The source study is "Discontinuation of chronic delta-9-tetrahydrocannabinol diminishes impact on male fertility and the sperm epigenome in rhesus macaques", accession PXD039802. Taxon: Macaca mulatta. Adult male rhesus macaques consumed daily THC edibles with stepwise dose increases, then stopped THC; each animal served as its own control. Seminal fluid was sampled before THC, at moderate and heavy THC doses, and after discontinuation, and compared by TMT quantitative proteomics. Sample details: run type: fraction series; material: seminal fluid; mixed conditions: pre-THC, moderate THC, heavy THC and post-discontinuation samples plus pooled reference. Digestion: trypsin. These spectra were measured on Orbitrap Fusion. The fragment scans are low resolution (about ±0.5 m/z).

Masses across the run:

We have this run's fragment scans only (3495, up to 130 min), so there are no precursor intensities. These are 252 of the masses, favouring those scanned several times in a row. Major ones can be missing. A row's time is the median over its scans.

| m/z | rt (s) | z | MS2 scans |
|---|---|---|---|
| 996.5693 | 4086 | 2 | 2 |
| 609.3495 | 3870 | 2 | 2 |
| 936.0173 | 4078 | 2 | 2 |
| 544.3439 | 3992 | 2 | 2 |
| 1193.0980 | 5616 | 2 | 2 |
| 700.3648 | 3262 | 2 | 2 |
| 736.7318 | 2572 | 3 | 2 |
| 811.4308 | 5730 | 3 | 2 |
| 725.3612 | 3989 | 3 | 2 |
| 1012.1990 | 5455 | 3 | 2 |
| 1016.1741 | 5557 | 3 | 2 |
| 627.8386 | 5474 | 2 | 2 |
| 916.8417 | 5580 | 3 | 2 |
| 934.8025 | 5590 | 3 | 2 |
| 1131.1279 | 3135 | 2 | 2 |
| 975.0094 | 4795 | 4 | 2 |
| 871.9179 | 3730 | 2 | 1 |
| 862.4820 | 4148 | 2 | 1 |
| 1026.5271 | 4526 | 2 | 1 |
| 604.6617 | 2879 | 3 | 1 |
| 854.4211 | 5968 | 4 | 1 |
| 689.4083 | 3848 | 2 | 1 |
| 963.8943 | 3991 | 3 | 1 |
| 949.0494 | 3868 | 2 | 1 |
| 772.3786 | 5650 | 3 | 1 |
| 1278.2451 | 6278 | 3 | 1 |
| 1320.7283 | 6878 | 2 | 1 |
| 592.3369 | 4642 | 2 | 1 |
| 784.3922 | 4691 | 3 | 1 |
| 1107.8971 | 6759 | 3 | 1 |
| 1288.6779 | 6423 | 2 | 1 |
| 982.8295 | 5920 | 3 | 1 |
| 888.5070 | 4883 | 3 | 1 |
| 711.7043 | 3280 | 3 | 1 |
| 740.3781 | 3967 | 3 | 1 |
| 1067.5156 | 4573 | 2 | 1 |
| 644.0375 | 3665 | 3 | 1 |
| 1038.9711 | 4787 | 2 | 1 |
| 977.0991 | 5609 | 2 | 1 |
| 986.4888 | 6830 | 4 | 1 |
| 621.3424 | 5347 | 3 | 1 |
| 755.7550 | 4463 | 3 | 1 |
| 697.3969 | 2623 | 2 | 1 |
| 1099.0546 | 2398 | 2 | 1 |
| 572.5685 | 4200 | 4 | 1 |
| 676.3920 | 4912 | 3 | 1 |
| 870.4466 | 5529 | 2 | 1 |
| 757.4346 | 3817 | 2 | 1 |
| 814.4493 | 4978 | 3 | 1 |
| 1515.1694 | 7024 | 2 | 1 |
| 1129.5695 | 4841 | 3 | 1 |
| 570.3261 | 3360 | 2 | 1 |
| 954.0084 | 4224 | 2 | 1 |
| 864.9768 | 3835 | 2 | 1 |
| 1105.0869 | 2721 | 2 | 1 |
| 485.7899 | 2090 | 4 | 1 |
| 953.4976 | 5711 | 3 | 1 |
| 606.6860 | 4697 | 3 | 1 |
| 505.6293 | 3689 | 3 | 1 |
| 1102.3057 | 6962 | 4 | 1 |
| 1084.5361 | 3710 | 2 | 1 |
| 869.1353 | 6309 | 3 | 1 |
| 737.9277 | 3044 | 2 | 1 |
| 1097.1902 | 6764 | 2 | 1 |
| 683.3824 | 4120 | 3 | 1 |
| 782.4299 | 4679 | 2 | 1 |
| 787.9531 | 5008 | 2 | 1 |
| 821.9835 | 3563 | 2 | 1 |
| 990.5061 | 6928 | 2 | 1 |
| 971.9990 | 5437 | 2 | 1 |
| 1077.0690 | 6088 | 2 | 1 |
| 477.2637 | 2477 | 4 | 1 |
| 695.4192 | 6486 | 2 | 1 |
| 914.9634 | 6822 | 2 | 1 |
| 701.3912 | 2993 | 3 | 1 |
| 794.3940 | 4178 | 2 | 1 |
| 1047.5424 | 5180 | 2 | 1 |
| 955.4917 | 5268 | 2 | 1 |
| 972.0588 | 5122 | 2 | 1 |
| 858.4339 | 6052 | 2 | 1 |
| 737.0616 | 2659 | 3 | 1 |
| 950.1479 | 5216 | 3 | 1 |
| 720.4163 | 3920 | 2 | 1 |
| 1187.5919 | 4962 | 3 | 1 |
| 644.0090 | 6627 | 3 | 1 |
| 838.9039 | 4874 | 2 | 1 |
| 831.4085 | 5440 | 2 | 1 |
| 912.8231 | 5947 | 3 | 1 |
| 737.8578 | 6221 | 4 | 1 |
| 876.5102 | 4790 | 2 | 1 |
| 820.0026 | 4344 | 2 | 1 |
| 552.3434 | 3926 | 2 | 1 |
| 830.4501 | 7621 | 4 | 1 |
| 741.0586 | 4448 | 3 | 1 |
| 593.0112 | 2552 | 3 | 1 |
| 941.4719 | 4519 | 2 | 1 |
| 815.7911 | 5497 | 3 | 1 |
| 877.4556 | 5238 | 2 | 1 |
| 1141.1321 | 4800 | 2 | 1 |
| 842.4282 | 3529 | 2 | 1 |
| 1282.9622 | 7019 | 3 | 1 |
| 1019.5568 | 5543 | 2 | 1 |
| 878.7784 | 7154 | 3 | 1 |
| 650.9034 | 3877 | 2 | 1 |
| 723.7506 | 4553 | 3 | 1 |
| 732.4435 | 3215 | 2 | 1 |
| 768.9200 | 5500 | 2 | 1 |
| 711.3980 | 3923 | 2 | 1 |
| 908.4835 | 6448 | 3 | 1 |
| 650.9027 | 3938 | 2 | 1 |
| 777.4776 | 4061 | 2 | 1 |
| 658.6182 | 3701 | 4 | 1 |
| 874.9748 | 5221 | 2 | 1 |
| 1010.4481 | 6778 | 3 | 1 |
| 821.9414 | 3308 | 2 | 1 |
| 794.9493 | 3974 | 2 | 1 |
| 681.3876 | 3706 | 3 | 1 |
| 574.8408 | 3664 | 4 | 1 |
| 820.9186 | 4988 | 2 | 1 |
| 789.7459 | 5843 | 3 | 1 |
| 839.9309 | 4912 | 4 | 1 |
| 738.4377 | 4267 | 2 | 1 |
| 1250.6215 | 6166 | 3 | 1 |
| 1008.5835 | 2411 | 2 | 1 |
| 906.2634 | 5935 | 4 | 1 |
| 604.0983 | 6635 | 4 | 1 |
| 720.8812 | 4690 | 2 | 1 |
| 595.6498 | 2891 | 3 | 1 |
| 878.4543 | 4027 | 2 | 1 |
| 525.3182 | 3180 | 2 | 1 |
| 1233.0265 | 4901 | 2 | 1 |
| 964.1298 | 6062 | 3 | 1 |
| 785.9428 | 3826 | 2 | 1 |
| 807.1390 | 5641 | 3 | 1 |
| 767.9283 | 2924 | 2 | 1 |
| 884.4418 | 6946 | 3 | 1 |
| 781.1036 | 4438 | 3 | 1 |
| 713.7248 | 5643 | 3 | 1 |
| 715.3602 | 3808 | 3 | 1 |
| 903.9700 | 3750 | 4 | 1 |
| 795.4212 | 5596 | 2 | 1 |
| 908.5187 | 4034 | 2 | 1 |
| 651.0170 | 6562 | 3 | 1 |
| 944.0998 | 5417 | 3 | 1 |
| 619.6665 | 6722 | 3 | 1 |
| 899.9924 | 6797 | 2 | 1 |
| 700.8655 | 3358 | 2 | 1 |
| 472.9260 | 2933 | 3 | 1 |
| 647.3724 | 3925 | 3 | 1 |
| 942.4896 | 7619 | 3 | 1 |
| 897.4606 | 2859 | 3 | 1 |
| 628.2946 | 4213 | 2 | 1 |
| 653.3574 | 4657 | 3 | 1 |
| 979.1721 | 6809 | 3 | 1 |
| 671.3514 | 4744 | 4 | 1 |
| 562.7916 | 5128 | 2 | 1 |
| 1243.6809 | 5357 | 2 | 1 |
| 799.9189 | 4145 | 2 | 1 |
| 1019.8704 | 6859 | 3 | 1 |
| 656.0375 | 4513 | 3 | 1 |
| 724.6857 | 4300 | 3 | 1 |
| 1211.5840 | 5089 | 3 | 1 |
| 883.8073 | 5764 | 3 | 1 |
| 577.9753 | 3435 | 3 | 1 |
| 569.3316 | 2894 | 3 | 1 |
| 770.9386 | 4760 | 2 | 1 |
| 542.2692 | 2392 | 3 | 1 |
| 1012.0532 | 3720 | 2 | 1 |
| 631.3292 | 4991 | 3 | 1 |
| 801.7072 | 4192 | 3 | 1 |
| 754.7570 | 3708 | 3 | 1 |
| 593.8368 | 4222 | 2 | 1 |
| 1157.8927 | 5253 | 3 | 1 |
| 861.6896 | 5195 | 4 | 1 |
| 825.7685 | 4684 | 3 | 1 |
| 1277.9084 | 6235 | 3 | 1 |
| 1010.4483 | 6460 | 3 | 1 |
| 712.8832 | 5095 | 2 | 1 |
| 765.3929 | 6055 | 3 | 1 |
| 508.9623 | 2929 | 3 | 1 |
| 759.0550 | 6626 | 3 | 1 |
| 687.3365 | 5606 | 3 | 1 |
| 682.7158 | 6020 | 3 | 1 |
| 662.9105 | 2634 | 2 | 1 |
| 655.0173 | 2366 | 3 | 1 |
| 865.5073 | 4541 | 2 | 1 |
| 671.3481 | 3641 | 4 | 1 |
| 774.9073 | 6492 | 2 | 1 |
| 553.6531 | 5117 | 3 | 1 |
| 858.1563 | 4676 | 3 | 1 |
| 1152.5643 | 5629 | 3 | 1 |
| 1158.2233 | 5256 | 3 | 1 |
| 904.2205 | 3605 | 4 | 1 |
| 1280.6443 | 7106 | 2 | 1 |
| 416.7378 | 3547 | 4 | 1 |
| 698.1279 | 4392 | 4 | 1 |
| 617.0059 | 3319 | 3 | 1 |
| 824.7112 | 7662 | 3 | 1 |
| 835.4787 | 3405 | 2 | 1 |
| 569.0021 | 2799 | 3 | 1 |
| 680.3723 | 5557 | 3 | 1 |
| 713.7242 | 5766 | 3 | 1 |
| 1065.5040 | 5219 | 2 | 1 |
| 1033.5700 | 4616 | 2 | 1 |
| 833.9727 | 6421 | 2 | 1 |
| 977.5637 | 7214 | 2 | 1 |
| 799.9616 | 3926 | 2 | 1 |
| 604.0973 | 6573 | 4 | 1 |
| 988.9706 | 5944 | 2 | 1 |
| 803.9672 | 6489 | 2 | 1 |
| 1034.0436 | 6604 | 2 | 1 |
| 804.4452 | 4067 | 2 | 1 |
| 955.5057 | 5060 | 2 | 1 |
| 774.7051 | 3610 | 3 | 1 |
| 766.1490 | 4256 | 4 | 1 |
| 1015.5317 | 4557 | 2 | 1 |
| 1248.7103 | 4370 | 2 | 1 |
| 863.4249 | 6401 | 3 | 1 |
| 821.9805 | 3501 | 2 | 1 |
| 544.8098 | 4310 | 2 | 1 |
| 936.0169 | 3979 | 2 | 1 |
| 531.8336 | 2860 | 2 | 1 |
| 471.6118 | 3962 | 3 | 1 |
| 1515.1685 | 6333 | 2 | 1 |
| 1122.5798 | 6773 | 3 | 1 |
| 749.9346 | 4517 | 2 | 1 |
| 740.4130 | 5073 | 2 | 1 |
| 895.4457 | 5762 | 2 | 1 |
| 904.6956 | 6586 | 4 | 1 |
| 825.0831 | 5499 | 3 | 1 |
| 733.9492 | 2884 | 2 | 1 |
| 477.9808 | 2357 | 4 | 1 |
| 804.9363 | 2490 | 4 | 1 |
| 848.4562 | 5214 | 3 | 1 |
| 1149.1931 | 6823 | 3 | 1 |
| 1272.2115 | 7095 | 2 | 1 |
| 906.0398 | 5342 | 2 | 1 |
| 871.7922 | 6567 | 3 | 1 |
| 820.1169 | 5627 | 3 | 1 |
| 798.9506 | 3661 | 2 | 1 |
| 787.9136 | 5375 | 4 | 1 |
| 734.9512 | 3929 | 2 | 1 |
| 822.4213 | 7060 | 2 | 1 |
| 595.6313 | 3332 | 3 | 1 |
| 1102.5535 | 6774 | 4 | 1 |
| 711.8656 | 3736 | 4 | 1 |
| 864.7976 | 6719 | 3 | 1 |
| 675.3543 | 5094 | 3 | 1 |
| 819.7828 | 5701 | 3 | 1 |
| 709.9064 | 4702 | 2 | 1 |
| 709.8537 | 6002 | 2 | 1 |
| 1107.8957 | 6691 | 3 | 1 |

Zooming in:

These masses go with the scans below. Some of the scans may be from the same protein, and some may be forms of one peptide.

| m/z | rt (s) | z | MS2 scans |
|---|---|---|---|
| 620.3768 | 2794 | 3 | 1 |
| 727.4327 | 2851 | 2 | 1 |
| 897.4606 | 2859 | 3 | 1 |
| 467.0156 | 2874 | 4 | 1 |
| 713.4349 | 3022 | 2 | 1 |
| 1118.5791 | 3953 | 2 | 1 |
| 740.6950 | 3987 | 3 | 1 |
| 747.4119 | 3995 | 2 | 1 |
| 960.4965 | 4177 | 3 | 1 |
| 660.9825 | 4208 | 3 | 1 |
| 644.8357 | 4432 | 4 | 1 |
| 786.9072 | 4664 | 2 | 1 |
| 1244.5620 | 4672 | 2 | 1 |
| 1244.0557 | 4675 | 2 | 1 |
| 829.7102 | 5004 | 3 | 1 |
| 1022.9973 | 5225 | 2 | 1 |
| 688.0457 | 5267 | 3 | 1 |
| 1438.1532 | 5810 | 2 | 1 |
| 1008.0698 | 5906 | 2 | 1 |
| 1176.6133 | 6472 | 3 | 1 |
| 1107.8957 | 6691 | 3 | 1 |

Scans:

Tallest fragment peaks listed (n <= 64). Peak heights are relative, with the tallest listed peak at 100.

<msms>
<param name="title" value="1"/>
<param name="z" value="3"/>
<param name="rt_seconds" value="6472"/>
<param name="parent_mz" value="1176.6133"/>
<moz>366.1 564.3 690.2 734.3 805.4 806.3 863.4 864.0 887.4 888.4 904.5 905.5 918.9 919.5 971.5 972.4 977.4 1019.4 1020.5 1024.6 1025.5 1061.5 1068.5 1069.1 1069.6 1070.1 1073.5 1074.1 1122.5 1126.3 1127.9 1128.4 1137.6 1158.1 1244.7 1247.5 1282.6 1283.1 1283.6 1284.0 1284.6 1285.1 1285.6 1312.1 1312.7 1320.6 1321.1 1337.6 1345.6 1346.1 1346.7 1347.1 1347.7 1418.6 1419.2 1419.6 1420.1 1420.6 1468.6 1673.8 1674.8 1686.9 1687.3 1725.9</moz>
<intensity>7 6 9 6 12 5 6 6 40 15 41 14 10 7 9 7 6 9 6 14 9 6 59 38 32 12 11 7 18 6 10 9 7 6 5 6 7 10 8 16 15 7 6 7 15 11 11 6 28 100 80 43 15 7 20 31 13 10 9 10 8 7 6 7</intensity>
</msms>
Peak labels: y7 (887.4); y8 +H (1024.6); y9 +L (1137.6); y10 +F (1284.6); y14 (1725.9); y14++ (863.4); y26++ (1468.6); b5 (734.3); b6 +A (805.4); b7 +V (904.5); b14 (1673.8); b19++ (1122.5); b22++ +FLH (1320.6); y17-H2O++ (1019.4); b6 iso1 (806.3); y7 iso1 (888.4); b7 iso1 (905.5); y8 iso1 (1025.5); b14 iso1 (1674.8)
Candidates, best first:
* [TMTpro]-GTEAAAVPEVELSDQPENTFLHPIIQFNR isolated at M+1: medium
* [TMTpro]-GTEAAAVPEVELSDQ[Deamidated]PENTFLHPIIQFNR: very low
Source protein: Alpha-1-antitrypsin (SERPINA7, F7DIN9)

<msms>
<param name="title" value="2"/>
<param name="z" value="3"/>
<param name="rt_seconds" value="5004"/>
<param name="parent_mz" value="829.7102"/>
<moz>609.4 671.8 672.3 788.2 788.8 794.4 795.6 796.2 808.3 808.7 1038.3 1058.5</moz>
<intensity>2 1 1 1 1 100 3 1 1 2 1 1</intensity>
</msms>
Peak labels: b10++ (808.7)
Candidates, best first:
* [TMTpro]-SFNYIEFHC[Carbamidomethyl]NM[Oxidation]DGYVDR: fairly high
Source protein: Epididymal protein 3B (EDDM3B, F7G6N7)

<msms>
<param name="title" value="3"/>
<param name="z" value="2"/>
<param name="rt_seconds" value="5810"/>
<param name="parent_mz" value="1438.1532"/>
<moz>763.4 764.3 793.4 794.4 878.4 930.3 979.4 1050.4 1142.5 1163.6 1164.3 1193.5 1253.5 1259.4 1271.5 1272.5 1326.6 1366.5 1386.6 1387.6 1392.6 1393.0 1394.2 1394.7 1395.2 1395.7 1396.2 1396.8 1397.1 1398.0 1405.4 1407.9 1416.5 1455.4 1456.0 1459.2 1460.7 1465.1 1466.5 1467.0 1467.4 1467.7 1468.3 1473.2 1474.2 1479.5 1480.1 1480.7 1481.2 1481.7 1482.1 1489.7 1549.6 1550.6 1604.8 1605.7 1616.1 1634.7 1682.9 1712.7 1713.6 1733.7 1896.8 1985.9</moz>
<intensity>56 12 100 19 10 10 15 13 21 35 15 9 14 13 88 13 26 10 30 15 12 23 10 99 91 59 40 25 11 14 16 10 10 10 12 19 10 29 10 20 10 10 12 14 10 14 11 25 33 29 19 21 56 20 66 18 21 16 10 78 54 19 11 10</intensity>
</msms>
Peak labels: y6 (763.4); y7 +D (878.4); y8 +T (979.4); y9 +Y (1142.5); y10 +E (1271.5); y11 +D (1386.6); y12 +Y (1549.6); y13 +Y (1712.7); y15 +C[Carbamidomethyl]I (1985.9); b4 (793.4); b6 +PC[Carbamidomethyl] (1050.4); b7 +I (1163.6); b8 +Y (1326.6); b9 +Y (1489.7); b10 +D (1604.8); b11 +E (1733.7); b12 +Y (1896.8); y10-H2O (1253.5); y6 iso1 (764.3); b4 iso1 (794.4); y10 iso1 (1272.5); y11 iso1 (1387.6); y12 iso1 (1550.6); b10 iso1 (1605.7); y13 iso1 (1713.6)
Candidates, best first:
* [TMTpro]-LC[Carbamidomethyl]TNPC[Carbamidomethyl]IYYDEYTDC[Carbamidomethyl]SLEVR: high
Source protein: Cysteine-rich secretory protein 1 (CRISP1, Q9XSD3)

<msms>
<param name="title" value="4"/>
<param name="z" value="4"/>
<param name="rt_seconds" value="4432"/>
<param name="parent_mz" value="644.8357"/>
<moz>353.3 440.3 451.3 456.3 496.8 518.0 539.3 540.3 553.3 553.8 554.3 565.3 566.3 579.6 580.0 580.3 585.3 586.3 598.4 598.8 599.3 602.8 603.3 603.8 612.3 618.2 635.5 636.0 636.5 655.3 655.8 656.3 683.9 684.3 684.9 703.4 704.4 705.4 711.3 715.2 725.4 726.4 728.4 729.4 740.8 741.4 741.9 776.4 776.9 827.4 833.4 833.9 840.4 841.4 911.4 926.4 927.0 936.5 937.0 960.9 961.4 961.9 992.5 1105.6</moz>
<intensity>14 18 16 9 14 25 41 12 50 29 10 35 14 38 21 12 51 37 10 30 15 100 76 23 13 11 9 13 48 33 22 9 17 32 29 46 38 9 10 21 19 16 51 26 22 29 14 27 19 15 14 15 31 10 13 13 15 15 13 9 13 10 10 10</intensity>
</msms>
Peak labels: y3 +QHR (440.3); y4 +V (539.3); y6 +SV (725.4); y7 +D (840.4); y8 +A (911.4); y18++ (936.5); b3++ +[TMTpro]-RED (353.3); b6 +SIS (992.5); b6++ (496.8); b8++ +GF (598.8); b9++ +L (655.3); b10++ +G (684.3); b11++ +N (740.8); b12++ +A (776.4); b13++ +N (833.4); b15++ +AD (926.4); y4 iso1 (540.3); y7 iso1 (841.4)
Candidates, best first:
* [TMTpro]-REDSISGFLGNANADSVVQHR: high
Source protein: Contactin-associated protein-like 4 (LOC100429145, A0A5F8ARJ0)

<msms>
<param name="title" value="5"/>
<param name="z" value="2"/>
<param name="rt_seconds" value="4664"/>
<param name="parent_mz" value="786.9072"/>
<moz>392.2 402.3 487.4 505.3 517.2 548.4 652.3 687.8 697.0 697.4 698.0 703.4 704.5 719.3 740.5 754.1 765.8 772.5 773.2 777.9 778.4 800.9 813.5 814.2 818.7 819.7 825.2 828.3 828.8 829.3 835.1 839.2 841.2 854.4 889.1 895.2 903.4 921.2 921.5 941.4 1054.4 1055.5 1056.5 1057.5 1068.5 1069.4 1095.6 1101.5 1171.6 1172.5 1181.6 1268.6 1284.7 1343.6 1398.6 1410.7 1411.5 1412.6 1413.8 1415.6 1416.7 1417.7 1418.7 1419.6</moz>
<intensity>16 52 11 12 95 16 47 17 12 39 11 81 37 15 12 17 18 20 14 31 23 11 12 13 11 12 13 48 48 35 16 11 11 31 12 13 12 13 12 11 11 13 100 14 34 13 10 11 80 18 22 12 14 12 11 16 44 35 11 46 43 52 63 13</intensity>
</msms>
Peak labels: y3 +LNR (402.3); y4 +D (517.2); y6 +SD (719.3); y8 +MA (921.5); y9 +F (1068.5); y10 +I (1181.6); b1 +[TMTpro]-S (392.2); b2 +I (505.3); b3 +F (652.3); b5 +MA (854.4); b6 +S (941.4); b7 +D (1056.5); b8 +D (1171.6); b9 +L (1284.7); b10 +N (1398.6); y8-H2O (903.4); b2-H2O (487.4); precursor-H2O++ (777.9); b7 iso1 (1057.5); y9 iso1 (1069.4); b8 iso1 (1172.5)
Candidates, best first:
* [TMTpro]-SIFMASDDLNR: high
Source protein: Lipocalin 9 (LCN9, F7FKD8)

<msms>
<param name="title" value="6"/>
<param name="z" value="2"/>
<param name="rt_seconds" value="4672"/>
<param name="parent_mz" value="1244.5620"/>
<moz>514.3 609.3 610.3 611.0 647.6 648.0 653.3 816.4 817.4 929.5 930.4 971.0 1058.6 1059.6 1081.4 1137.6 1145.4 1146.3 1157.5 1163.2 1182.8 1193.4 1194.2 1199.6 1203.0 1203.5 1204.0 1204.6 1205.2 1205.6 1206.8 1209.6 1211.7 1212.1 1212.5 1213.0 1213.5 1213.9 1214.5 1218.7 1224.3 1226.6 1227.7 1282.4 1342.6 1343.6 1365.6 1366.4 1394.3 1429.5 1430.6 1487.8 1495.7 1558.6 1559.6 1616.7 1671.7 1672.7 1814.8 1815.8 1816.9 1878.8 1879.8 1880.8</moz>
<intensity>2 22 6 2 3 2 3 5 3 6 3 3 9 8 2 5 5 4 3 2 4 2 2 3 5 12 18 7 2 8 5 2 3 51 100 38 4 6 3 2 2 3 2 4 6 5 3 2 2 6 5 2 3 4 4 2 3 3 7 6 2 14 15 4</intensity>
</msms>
Peak labels: y5 (609.3); y9 (1145.4); y10 +H (1282.4); y11 +F (1429.5); y12 +E (1558.6); y13 +I (1671.7); b3 +[TMTpro]-SFN (653.3); b4 +Y (816.4); b5 +I (929.5); b6 +E (1058.6); b7 +F (1205.6); b8 +H (1342.6); b10 +C[Carbamidomethyl]N (1616.7); b12 +M[Oxidation]D (1878.8); y5 iso1 (610.3); b4 iso1 (817.4); b5 iso1 (930.4); b7 iso1 (1206.8); b8 iso1 (1343.6); y11 iso1 (1430.6); y12 iso1 (1559.6); y13 iso1 (1672.7); b12 iso1 (1879.8)
Candidates, best first:
* [TMTpro]-SFNYIEFHC[Carbamidomethyl]NM[Oxidation]DGYVDR isolated at M+1: high
Source protein: Epididymal protein 3B (EDDM3B, F7G6N7)

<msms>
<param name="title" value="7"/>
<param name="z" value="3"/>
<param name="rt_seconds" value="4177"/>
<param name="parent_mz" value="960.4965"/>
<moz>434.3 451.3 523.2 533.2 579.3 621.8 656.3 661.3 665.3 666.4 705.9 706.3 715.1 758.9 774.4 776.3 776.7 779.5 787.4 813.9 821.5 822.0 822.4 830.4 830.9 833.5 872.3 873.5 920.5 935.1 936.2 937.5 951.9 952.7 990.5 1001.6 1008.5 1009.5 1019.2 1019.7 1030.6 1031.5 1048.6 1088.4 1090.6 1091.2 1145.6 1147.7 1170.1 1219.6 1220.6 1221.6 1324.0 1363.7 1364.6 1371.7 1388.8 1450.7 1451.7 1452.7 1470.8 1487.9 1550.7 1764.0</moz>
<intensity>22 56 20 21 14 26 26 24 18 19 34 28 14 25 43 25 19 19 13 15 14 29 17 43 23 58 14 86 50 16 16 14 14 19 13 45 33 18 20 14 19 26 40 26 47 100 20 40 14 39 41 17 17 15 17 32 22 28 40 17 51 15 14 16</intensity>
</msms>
Peak labels: y4 (523.2); y11 (1219.6); y13 +GS (1363.7); y14 +S (1450.7); y18++ (936.2); b1 +[TMTpro]-E (434.3); b2 +V (533.2); b4 +VF (779.5); b6 +TQ (1008.5); b8++ +PH (621.8); b9++ +S (665.3); b10++ +V (715.1); b13++ +SGS (830.4); b6-H2O (990.5); b13-H2O++ (821.5); a11 (1487.9); b6 iso1 (1009.5)
Candidates, best first:
* [TMTpro]-EVVFTQPHSVSGSPGQTVTISC[Carbamidomethyl]TR isolated at M+1: medium
* [TMTpro]-EVVFTQPHSVSGSPGQ[Deamidated]TVTISC[Carbamidomethyl]TR: very low
Source protein: Anti-quaternary epitope monoclonal antibody light chain (F1D891), if the peptide is right

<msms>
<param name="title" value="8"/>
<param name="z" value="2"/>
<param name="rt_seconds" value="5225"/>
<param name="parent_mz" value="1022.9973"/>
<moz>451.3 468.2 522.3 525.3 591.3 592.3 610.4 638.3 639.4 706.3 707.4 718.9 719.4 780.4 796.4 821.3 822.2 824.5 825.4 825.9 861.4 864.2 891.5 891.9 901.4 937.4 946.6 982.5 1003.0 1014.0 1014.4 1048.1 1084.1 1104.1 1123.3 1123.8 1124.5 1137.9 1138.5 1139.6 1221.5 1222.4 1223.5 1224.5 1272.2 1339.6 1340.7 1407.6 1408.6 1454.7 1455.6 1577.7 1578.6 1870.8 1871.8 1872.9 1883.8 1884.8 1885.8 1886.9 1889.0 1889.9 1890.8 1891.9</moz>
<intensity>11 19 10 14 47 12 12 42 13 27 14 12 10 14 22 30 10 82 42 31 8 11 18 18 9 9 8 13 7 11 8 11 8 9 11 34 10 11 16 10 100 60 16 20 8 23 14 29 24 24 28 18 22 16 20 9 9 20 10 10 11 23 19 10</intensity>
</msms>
Peak labels: y5 (591.3); y6 +D (706.3); y7 +D (821.3); y11 (1221.5); y12 +W (1407.6); y14 +GL (1577.7); b1 +[TMTpro]-Y (468.2); b2 +G (525.3); b3 +L (638.3); b4 +W (824.5); b8 (1224.5); b9 +D (1339.6); b10 +D (1454.7); b14 (1870.8); y14-H2O++ (780.4); a3 (610.4); a4 (796.4); precursor-H2O++ (1014.0); y5 iso1 (592.3); b3 iso1 (639.4); y6 iso1 (707.4); y7 iso1 (822.2); b4 iso1 (825.4); y11 iso1 (1222.4); b9 iso1 (1340.7); y12 iso1 (1408.6); b14 iso1 (1871.8)
Candidates, best first:
* [TMTpro]-YGLWPSTDDDISTDR: high
Source protein: Cysteine-rich secretory protein 1 (CRISP1, Q9XSD3)

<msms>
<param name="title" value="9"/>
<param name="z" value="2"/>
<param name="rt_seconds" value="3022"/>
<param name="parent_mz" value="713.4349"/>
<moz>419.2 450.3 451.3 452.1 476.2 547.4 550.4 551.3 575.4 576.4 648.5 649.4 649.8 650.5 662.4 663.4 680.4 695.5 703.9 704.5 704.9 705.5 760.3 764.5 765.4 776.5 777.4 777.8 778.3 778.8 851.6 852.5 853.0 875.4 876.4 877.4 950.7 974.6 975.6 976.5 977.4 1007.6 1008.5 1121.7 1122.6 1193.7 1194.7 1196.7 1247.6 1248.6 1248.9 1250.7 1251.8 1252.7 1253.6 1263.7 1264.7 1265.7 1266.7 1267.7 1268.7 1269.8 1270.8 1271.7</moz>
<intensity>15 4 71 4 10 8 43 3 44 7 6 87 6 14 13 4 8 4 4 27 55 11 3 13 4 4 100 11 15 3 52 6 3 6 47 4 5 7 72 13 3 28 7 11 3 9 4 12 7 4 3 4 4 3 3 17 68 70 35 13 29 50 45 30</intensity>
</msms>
Peak labels: y1 +K[TMTpro] (451.3); y2 +V (550.4); y3 +V (649.4); y4 +D (764.5); y5 +S (851.6); y6 +V (950.7); y7 +G (1007.6); b1 +[TMTpro]-N (419.2); b2 +G (476.2); b3 +V (575.4); b4 +S (662.4); b5 +D (777.4); b6 +V (876.4); b7 +V (975.6); b5-NH3 (760.3); a3 (547.4); precursor-H2O++ (704.5); y2 iso1 (551.3); b3 iso1 (576.4); b4 iso1 (663.4); y4 iso1 (765.4); y5 iso1 (852.5); b6 iso1 (877.4); b7 iso1 (976.5); y7 iso1 (1008.5)
Candidates, best first:
* [TMTpro]-NGVSDVVK[TMTpro]: high
Source protein: L-lactate dehydrogenase (LDHC, F6R1L3)

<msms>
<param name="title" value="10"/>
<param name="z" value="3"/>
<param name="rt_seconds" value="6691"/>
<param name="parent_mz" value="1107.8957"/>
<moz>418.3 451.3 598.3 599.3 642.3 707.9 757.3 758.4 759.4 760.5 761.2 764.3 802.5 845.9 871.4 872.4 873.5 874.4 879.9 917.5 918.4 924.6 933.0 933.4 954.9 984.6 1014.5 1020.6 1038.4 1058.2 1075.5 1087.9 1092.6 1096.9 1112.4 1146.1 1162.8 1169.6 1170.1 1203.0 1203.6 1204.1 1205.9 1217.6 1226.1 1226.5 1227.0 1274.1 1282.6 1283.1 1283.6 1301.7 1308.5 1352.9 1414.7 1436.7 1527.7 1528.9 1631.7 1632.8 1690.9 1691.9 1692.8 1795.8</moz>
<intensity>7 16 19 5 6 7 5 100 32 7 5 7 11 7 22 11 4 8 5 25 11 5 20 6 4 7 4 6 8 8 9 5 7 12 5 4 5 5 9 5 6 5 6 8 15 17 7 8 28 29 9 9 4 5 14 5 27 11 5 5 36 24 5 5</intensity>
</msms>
Peak labels: y1 +K[TMTpro] (451.3); y2 +F (598.3); y3 +C[Carbamidomethyl] (758.4); y4 +I (871.4); y5 +L (984.6); y10 (1631.7); y14++ (1075.5); y17++ +PGT (1203.6); b1 +[TMTpro]-I (418.3); b5 (802.5); b6 +D (917.5); b7 +P (1014.5); b10 +GTE (1301.7); b11 +L (1414.7); b11++ (707.9); b12 +L (1527.7); b12++ (764.3); b13 +Y (1690.9); b13++ (845.9); b18++ (1169.6); b19++ +L (1226.5); b20++ +I (1283.1); b16-H2O++ (1038.4); b20-H2O++ or b20-NH3++ (1274.1); y2 iso1 (599.3); y3 iso1 (759.4); y4 iso1 (872.4); b6 iso1 (918.4); b12 iso1 (1528.9); y10 iso1 (1632.8); b13 iso1 (1691.9)
Candidates, best first:
* [TMTpro]-IAGQQDPGTELLYC[Carbamidomethyl]ENEDLIC[Carbamidomethyl]FK[TMTpro]: high
Source protein: Adenosine 5'-monophosphoramidase HINT3 (HINT3, A0A1D5QWF7)

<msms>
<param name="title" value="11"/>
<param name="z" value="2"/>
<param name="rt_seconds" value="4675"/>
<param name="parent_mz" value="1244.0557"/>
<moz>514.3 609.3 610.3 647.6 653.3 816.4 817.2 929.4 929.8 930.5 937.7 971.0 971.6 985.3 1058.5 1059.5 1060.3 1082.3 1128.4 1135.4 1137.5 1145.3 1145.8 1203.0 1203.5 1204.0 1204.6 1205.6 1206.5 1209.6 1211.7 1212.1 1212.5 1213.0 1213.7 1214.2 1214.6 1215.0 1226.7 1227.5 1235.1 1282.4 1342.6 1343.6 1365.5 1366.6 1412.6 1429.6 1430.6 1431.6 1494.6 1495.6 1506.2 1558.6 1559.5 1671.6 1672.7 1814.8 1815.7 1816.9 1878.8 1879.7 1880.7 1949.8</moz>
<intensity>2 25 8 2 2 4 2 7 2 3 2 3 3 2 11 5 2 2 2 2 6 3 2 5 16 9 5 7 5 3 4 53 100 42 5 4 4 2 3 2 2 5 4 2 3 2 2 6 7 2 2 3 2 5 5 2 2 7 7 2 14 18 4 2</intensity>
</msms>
Peak labels: y5 (609.3); y8 +NM[Oxidation]D (985.3); y9 +C[Carbamidomethyl] (1145.3); y10 +H (1282.4); y11 +F (1429.6); y12 +E (1558.6); y13 +I (1671.6); b3 +[TMTpro]-SFN (653.3); b4 +Y (816.4); b5 +I (929.4); b6 +E (1058.5); b7 +F (1205.6); b8 +H (1342.6); b12 (1878.8); y9-NH3 (1128.4); y5 iso1 (610.3); b4 iso1 (817.2); b6 iso1 (1059.5); b7 iso1 (1206.5); b8 iso1 (1343.6); y12 iso1 (1559.5); y13 iso1 (1672.7); b12 iso1 (1879.7)
Candidates, best first:
* [TMTpro]-SFNYIEFHC[Carbamidomethyl]NM[Oxidation]DGYVDR: high
Source protein: Epididymal protein 3B (EDDM3B, F7G6N7)

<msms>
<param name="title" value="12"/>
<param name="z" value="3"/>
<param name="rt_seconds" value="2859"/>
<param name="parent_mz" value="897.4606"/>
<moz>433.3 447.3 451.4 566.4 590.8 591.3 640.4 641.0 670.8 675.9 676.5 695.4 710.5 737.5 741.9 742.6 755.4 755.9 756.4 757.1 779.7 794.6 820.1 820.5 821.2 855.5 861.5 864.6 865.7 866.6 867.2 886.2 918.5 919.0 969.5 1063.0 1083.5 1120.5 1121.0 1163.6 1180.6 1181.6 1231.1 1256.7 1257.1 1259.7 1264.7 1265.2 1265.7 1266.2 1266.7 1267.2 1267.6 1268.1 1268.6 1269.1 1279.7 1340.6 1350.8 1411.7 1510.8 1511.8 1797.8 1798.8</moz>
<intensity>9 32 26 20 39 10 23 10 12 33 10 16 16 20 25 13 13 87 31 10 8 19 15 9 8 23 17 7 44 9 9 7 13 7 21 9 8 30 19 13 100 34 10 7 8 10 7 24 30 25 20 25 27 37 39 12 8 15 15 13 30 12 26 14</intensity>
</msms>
Peak labels: y1 +K[TMTpro] (451.4); y2 +D (566.4); y3 +E (695.4); y4 +C[Carbamidomethyl] (855.5); y5 +N (969.5); y6 +N (1083.5); y7 +P (1180.6); y7++ (590.8); y8 +C[Carbamidomethyl] (1340.6); y8++ (670.8); y9 +A (1411.7); y12 +PC[Carbamidomethyl]E (1797.8); b1 +[TMTpro]-K[TMTpro] (737.5); b2 +G (794.6); b3++ +V (447.3); b6 +PC[Carbamidomethyl]E (1279.7); b6++ (640.4); b7 +A (1350.8); b7++ (675.9); b8 +C[Carbamidomethyl] (1510.8); b8++ (755.9); b10++ +PN (861.5); b11++ +N (918.5); b13++ +C[Carbamidomethyl]E (1063.0); b14++ +D (1120.5); y1-H2O (433.3); y7-NH3 (1163.6); a3 (865.7); y7 iso1 (1181.6); b8 iso1 (1511.8); y12 iso1 (1798.8)
Candidates, best first:
* [TMTpro]-K[TMTpro]GVPC[Carbamidomethyl]EAC[Carbamidomethyl]PNNC[Carbamidomethyl]EDK[TMTpro]: high
Source protein: Cysteine-rich secretory protein 1 (CRISP1, Q9XSD3)

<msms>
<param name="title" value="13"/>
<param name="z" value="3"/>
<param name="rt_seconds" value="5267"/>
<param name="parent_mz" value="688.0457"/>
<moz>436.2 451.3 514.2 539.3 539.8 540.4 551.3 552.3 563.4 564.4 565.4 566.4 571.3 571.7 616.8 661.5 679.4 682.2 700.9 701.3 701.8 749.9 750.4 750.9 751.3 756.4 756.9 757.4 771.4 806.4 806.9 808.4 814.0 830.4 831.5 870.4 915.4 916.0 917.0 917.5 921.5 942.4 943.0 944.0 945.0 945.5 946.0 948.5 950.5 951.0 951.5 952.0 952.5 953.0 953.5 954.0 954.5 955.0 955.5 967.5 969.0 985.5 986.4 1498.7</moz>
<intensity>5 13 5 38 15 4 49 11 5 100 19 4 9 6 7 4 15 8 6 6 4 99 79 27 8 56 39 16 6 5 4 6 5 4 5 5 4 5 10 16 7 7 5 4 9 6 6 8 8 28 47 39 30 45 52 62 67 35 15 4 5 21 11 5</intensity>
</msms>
Peak labels: y1 +K[TMTpro] (451.3); y2 +L (564.4); y3 +D (679.4); y4 +E (808.4); y5 +I (921.5); y6++ +R (539.3); y10++ (756.4); y11++ +D (814.0); b1 +[TMTpro]-M (436.2); b2 +D (551.3); b4 +GY (771.4); b5 +V (870.4); b6 +D (985.5); b7++ +R (571.3); b10 +IED (1498.7); b10++ (749.9); b11++ +L (806.4); y3-H2O (661.5); b6-H2O (967.5); precursor-H2O+++ (682.2); b2 iso1 (552.3); y2 iso1 (565.4); b6 iso1 (986.4)
Candidates, best first:
* [TMTpro]-MDGYVDRIEDLK[TMTpro]: high
Source protein: Epididymal protein 3B (EDDM3B, F7G6N7)

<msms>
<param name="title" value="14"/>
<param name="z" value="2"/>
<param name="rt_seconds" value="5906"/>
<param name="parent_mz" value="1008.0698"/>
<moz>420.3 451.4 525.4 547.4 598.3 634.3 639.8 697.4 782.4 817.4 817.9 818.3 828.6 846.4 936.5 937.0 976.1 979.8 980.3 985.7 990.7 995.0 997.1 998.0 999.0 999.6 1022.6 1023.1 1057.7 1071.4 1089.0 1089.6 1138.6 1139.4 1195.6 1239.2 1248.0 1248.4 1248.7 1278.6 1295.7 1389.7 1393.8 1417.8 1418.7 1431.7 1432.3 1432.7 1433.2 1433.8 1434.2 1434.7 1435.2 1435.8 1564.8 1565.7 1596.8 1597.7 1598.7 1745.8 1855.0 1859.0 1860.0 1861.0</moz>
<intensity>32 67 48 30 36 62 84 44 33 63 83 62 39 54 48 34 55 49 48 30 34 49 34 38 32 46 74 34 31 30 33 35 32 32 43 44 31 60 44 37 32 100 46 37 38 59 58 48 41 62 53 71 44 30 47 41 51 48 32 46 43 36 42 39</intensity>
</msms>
Peak labels: y1 +K[TMTpro] (451.4); y2 +F (598.3); y4 +AL (782.4); b5 (846.4); b10 (1417.8); b11 +F (1564.8); b10 iso1 (1418.7); b11 iso1 (1565.7)
Candidates, best first:
* [TMTpro]-INLNSEEEALFK[TMTpro]: fairly high
Source protein: L-lactate dehydrogenase (LDHC, F6R1L3)

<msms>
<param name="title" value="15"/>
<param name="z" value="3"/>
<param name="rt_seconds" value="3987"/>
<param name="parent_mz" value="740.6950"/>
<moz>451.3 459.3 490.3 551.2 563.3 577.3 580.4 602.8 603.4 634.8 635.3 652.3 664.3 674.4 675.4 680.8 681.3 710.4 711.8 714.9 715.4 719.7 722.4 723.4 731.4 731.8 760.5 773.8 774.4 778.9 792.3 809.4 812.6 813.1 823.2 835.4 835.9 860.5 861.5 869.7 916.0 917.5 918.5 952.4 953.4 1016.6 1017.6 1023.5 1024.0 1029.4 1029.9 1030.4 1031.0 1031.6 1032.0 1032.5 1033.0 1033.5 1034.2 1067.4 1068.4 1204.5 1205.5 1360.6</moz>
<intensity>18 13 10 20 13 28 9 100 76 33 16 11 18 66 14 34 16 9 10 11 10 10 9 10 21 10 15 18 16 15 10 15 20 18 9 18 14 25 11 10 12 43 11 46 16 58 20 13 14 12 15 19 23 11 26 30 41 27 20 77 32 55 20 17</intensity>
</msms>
Peak labels: y4 (551.2); y5 +L (664.3); y6 +Q (792.3); y7 +C[Carbamidomethyl] (952.4); y8 +D (1067.4); y9 +H (1204.5); y9++ (602.8); y10++ +V (652.3); y11 +G (1360.6); y11++ (680.8); y12++ +W (773.8); y13++ +A (809.4); b3 +[TMTpro]-GAG (490.3); b4 +L (603.4); b5 +A (674.4); b6 +W (860.5); b7 +G (917.5); b8 +V (1016.6); b9++ +H (577.3); b10++ +D (634.8); b11++ +C[Carbamidomethyl] (714.9); b12++ +Q (778.9); b13++ +L (835.4); b16++ +C[Carbamidomethyl]SE (1023.5); b5 iso1 (675.4); b6 iso1 (861.5); b7 iso1 (918.5); y7 iso1 (953.4); b8 iso1 (1017.6); y8 iso1 (1068.4); y9 iso1 (1205.5)
Candidates, best first:
* [TMTpro]-GAGLAWGVHDC[Carbamidomethyl]QLC[Carbamidomethyl]SER: high
Source protein: Latent-transforming growth factor beta-binding protein 4 (LTBP4, F7H9U3)

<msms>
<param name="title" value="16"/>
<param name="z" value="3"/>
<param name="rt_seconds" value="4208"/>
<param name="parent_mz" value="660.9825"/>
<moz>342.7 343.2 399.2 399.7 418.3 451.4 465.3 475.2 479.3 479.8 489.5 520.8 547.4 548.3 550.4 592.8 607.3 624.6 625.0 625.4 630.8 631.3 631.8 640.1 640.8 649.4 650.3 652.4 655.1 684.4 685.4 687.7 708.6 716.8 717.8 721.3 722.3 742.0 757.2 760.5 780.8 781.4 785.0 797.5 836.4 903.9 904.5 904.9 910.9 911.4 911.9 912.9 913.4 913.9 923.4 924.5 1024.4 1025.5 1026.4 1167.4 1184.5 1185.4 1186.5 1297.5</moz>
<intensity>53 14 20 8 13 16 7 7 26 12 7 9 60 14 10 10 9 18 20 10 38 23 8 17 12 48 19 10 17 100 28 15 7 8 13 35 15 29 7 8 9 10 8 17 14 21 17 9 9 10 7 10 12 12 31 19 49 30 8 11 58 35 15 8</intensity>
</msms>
Peak labels: y4 (607.3); y5 +N (721.3); y6 +D (836.4); y7 +S (923.4); y8 +T (1024.4); y9 +C[Carbamidomethyl] (1184.5); y9++ (592.8); y10 +I (1297.5); y10++ (649.4); y11++ +H (717.8); b1 +[TMTpro]-I (418.3); b2 +E (547.4); b3 +H (684.4); b3++ (342.7); b4 +I (797.5); b4++ (399.2); b5++ +C[Carbamidomethyl] (479.3); b8++ +TSD (630.8); b9++ +N (687.7); b10++ +W (780.8); b12++ +MD (903.9); y9-NH3 (1167.4); b6-H2O++ (520.8); precursor-H2O+++ (655.1); b2 iso1 (548.3); b3 iso1 (685.4); y5 iso1 (722.3); y7 iso1 (924.5); y8 iso1 (1025.5); y9 iso1 (1185.4)
Candidates, best first:
* [TMTpro]-IEHIC[Carbamidomethyl]TSDNWMDR: high
Source protein: Epididymal protein 3B (EDDM3B, F7G6N7)

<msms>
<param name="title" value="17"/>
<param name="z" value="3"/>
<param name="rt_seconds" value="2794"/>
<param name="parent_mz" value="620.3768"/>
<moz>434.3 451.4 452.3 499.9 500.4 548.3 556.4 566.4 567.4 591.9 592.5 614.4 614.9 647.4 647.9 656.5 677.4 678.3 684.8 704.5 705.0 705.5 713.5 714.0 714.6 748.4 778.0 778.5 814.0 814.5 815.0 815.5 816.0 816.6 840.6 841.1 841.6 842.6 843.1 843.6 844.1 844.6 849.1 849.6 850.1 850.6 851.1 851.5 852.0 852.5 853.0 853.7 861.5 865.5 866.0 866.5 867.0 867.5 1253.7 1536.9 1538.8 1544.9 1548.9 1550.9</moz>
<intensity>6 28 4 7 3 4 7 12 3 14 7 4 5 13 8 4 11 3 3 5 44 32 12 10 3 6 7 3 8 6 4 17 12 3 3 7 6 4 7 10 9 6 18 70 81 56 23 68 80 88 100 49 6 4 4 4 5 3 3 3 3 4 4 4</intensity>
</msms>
Peak labels: y1 +K[TMTpro] (451.4); y2 +D (566.4); y3++ +K[TMTpro] (499.9); y4++ +L (556.4); y5++ +A (591.9); y6++ +E (656.5); y7++ +N (713.5); b3 +[TMTpro]-ENE (677.4); b4 +A (748.4); b5 +L (861.5); b7++ +K[TMTpro]D (705.0); b5-H2O (843.6); b6++ or y6-H2O++ (647.4); y1 iso1 (452.3); y2 iso1 (567.4); b3 iso1 (678.3)
Candidates, best first:
* [TMTpro]-ENEALK[TMTpro]DK[TMTpro]: high
Source protein: Epididymal protein 3B (EDDM3B, F7G6N7)

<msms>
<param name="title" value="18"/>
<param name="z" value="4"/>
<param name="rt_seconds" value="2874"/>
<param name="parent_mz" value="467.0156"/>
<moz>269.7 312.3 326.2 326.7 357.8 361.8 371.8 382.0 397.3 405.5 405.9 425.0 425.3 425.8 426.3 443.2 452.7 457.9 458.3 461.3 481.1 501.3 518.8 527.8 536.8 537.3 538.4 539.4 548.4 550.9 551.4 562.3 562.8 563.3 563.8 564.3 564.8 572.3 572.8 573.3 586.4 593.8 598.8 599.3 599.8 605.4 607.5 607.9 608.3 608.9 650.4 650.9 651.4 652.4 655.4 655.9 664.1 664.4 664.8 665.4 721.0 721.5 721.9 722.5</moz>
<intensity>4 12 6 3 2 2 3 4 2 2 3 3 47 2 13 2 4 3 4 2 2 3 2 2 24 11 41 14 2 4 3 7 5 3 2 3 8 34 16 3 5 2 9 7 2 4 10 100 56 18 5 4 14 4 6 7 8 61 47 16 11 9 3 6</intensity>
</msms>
Peak labels: y2 +HR (312.3); y3 +L (425.3); y4 +I (538.4); y5 +L (651.4); b2 +[TMTpro]-VG (461.3); b3 +S (548.4); b4 +G (605.4); b8++ (536.8); b9++ +A (572.3); b10++ +A (607.9); b11++ +L (664.4); b12++ +I (721.0); b10-H2O++ (598.8); y4 iso1 (539.4); y5 iso1 (652.4)
Candidates, best first:
* [TMTpro]-VGSGHSNEAALILHR: high
Source protein: Alpha-mannosidase (MAN2A1, H9EVC7)

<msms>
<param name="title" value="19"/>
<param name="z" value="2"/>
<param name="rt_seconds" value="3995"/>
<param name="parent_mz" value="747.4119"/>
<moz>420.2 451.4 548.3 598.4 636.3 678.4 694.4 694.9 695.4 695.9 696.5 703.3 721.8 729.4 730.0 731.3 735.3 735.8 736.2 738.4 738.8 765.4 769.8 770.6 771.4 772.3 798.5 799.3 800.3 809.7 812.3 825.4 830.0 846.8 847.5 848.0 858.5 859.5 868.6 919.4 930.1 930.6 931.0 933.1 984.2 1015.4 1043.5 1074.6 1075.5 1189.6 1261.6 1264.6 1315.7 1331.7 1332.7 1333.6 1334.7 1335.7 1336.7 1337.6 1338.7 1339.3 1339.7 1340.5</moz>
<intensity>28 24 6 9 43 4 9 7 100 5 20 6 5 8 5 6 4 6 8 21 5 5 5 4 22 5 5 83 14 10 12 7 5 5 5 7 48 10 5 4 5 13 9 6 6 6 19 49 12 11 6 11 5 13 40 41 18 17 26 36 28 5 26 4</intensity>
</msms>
Peak labels: y1 +K[TMTpro] (451.4); y2 +F (598.4); y3 +P (695.4); y4 +Y (858.5); y6 +SE (1074.6); b1 +[TMTpro]-D (420.2); b3 +SE (636.3); b4 +Y (799.3); b6 +PF (1043.5); y3-NH3 (678.4); a4 (771.4); precursor-H2O++ (738.4); b4 iso1 (800.3); y4 iso1 (859.5); y6 iso1 (1075.5)
Candidates, best first:
* [TMTpro]-DSEYPFK[TMTpro]: high
Source protein: Cathepsin O (CTSO, F6RB51)

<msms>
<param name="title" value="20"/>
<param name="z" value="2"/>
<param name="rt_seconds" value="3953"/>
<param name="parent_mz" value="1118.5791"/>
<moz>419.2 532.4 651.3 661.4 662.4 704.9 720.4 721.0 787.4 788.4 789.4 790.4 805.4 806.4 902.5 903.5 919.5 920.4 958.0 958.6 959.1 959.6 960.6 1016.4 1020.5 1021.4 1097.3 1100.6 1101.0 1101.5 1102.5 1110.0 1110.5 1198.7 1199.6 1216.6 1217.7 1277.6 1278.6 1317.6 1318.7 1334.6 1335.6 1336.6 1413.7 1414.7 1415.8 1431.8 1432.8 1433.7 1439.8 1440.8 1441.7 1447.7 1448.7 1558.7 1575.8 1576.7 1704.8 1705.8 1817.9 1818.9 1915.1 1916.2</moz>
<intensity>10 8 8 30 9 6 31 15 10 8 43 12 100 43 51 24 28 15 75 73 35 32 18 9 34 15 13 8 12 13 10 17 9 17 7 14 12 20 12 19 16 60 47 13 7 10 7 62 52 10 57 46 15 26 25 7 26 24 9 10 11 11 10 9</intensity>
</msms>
Peak labels: y7 (651.3); y9 +PG (805.4); y10 +N (919.5); y11 +T (1020.5); y14 +GTV (1277.6); y15 +G (1334.6); y16 +L (1447.7); y17 +Q (1575.8); y18 +E (1704.8); y19 +L (1817.9); b1 +[TMTpro]-N (419.2); b2 +L (532.4); b3 +E (661.4); b4 +Q (789.4); b5 +L (902.5); b7 +GG (1016.4); b9 +TV (1216.6); b11 +TN (1431.8); y9-H2O (787.4); y12-H2O (1101.5); y17-NH3 (1558.7); b8-NH3 (1100.6); b9-H2O (1198.7); b11-H2O (1413.7); b11-NH3 (1414.7); b10 or y15-NH3 (1317.6); precursor-NH3++ (1110.5); b3 iso1 (662.4); b4 iso1 (790.4); y9 iso1 (806.4); b5 iso1 (903.5); y10 iso1 (920.4); y11 iso1 (1021.4); b9 iso1 (1217.7); y14 iso1 (1278.6); y15 iso1 (1335.6); b11-NH3 iso1 (1415.8); b11 iso1 (1432.8); y16 iso1 (1448.7); y17 iso1 (1576.7); y18 iso1 (1705.8); y19 iso1 (1818.9)
Candidates, best first:
* [TMTpro]-NLEQLGGTVTNPGGSGTSSR: high
Source protein: Syntaxin binding protein 2 (STXBP2, A0A1D5RCV4)

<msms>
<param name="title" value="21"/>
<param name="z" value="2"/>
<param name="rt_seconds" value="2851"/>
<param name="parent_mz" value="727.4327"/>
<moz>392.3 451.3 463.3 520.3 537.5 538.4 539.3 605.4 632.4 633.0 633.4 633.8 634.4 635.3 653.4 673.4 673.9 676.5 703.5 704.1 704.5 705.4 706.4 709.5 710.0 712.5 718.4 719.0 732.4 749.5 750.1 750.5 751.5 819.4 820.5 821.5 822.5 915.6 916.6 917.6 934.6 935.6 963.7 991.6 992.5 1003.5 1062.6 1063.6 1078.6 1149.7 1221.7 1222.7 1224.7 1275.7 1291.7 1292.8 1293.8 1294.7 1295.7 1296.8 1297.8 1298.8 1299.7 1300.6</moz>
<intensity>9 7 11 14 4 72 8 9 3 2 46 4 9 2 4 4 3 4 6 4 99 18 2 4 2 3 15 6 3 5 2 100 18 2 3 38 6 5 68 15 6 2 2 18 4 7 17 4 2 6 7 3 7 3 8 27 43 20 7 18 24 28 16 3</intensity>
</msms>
Peak labels: y1 +K[TMTpro] (451.3); y2 +S (538.4); y3 +D (653.4); y4 +P (750.5); y5 +A (821.5); y6 +L (934.6); y7 +G (991.6); y8 +A (1062.6); b1 +[TMTpro]-S (392.3); b2 +A (463.3); b3 +G (520.3); b4 +L (633.4); b5 +A (704.5); b7 +PD (916.6); b8 +S (1003.5); y4-H2O (732.4); a4 (605.4); a5 (676.5); precursor-H2O++ (718.4); y2 iso1 (539.3); b5 iso1 (705.4); y4 iso1 (751.5); y5 iso1 (822.5); y6 iso1 (935.6); y7 iso1 (992.5); y8 iso1 (1063.6)
Candidates, best first:
* [TMTpro]-SAGLAPDSK[TMTpro]: high
Source protein: Adenosine 5'-monophosphoramidase HINT3 (HINT3, A0A1D5QWF7)

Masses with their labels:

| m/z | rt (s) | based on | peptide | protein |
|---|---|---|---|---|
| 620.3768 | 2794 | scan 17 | [TMTpro]-ENEALK[TMTpro]DK[TMTpro] | EDDM3B |
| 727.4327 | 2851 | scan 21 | [TMTpro]-SAGLAPDSK[TMTpro] | HINT3 |
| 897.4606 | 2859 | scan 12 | [TMTpro]-K[TMTpro]GVPC[Carbamidomethyl]EAC[Carbamidomethyl]PNNC[Carbamidomethyl]EDK[TMTpro] | CRISP1 |
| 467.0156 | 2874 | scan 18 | [TMTpro]-VGSGHSNEAALILHR | MAN2A1 |
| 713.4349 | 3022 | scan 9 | [TMTpro]-NGVSDVVK[TMTpro] | LDHC |
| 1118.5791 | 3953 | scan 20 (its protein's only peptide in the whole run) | [TMTpro]-NLEQLGGTVTNPGGSGTSSR | STXBP2 (rests on one peptide) |
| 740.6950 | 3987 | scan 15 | [TMTpro]-GAGLAWGVHDC[Carbamidomethyl]QLC[Carbamidomethyl]SER | LTBP4 |
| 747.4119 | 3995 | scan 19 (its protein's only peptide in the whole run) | [TMTpro]-DSEYPFK[TMTpro] | CTSO (rests on one peptide) |
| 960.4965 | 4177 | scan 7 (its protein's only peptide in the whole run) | [TMTpro]-EVVFTQPHSVSGSPGQTVTISC[Carbamidomethyl]TR isolated at M+1 (uncertain) | Anti-quaternary epitope monoclonal antibody light chain (F1D891), if the peptide is right (rests on one peptide) |
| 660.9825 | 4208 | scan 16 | [TMTpro]-IEHIC[Carbamidomethyl]TSDNWMDR | EDDM3B |
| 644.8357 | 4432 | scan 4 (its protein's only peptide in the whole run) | [TMTpro]-REDSISGFLGNANADSVVQHR | Contactin-associated protein-like 4 (A0A5F8ARJ0) (rests on one peptide) |
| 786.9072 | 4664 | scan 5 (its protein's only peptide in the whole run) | [TMTpro]-SIFMASDDLNR | LCN9 (rests on one peptide) |
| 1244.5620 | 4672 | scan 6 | [TMTpro]-SFNYIEFHC[Carbamidomethyl]NM[Oxidation]DGYVDR isolated at M+1 | EDDM3B |
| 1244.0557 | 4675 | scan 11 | [TMTpro]-SFNYIEFHC[Carbamidomethyl]NM[Oxidation]DGYVDR | EDDM3B |
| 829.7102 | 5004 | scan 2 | [TMTpro]-SFNYIEFHC[Carbamidomethyl]NM[Oxidation]DGYVDR | EDDM3B |
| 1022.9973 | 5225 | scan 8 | [TMTpro]-YGLWPSTDDDISTDR | CRISP1 |
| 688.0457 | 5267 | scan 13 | [TMTpro]-MDGYVDRIEDLK[TMTpro] | EDDM3B |
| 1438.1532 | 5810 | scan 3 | [TMTpro]-LC[Carbamidomethyl]TNPC[Carbamidomethyl]IYYDEYTDC[Carbamidomethyl]SLEVR | CRISP1 |
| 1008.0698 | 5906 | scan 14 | [TMTpro]-INLNSEEEALFK[TMTpro] | LDHC |
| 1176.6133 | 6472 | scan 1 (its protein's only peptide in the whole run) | [TMTpro]-GTEAAAVPEVELSDQPENTFLHPIIQFNR isolated at M+1 (uncertain) | SERPINA7 (rests on one peptide) |
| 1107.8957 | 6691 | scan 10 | [TMTpro]-IAGQQDPGTELLYC[Carbamidomethyl]ENEDLIC[Carbamidomethyl]FK[TMTpro] | HINT3 |

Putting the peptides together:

- Scans 2, 6, 11, 13, 16 and 17: 4 peptides of Epididymal protein 3B (EDDM3B, F7G6N7). These scans cover residues 56-63, 76-88 and 119-140 of its 147 residues.
- Scans 3, 8 and 12: 3 peptides of Cysteine-rich secretory protein 1 (CRISP1, Q9XSD3). These scans cover residues 128-142 and 191-225 of its 249 residues.
- Scans 9 and 14: 2 peptides of L-lactate dehydrogenase (LDHC, F6R1L3). These scans cover residues 316-335 of its 343 residues.
- Scans 10 and 21: 2 peptides of Adenosine 5'-monophosphoramidase HINT3 (HINT3, A0A1D5QWF7). These scans cover residues 9-17 and 53-75 of its 188 residues.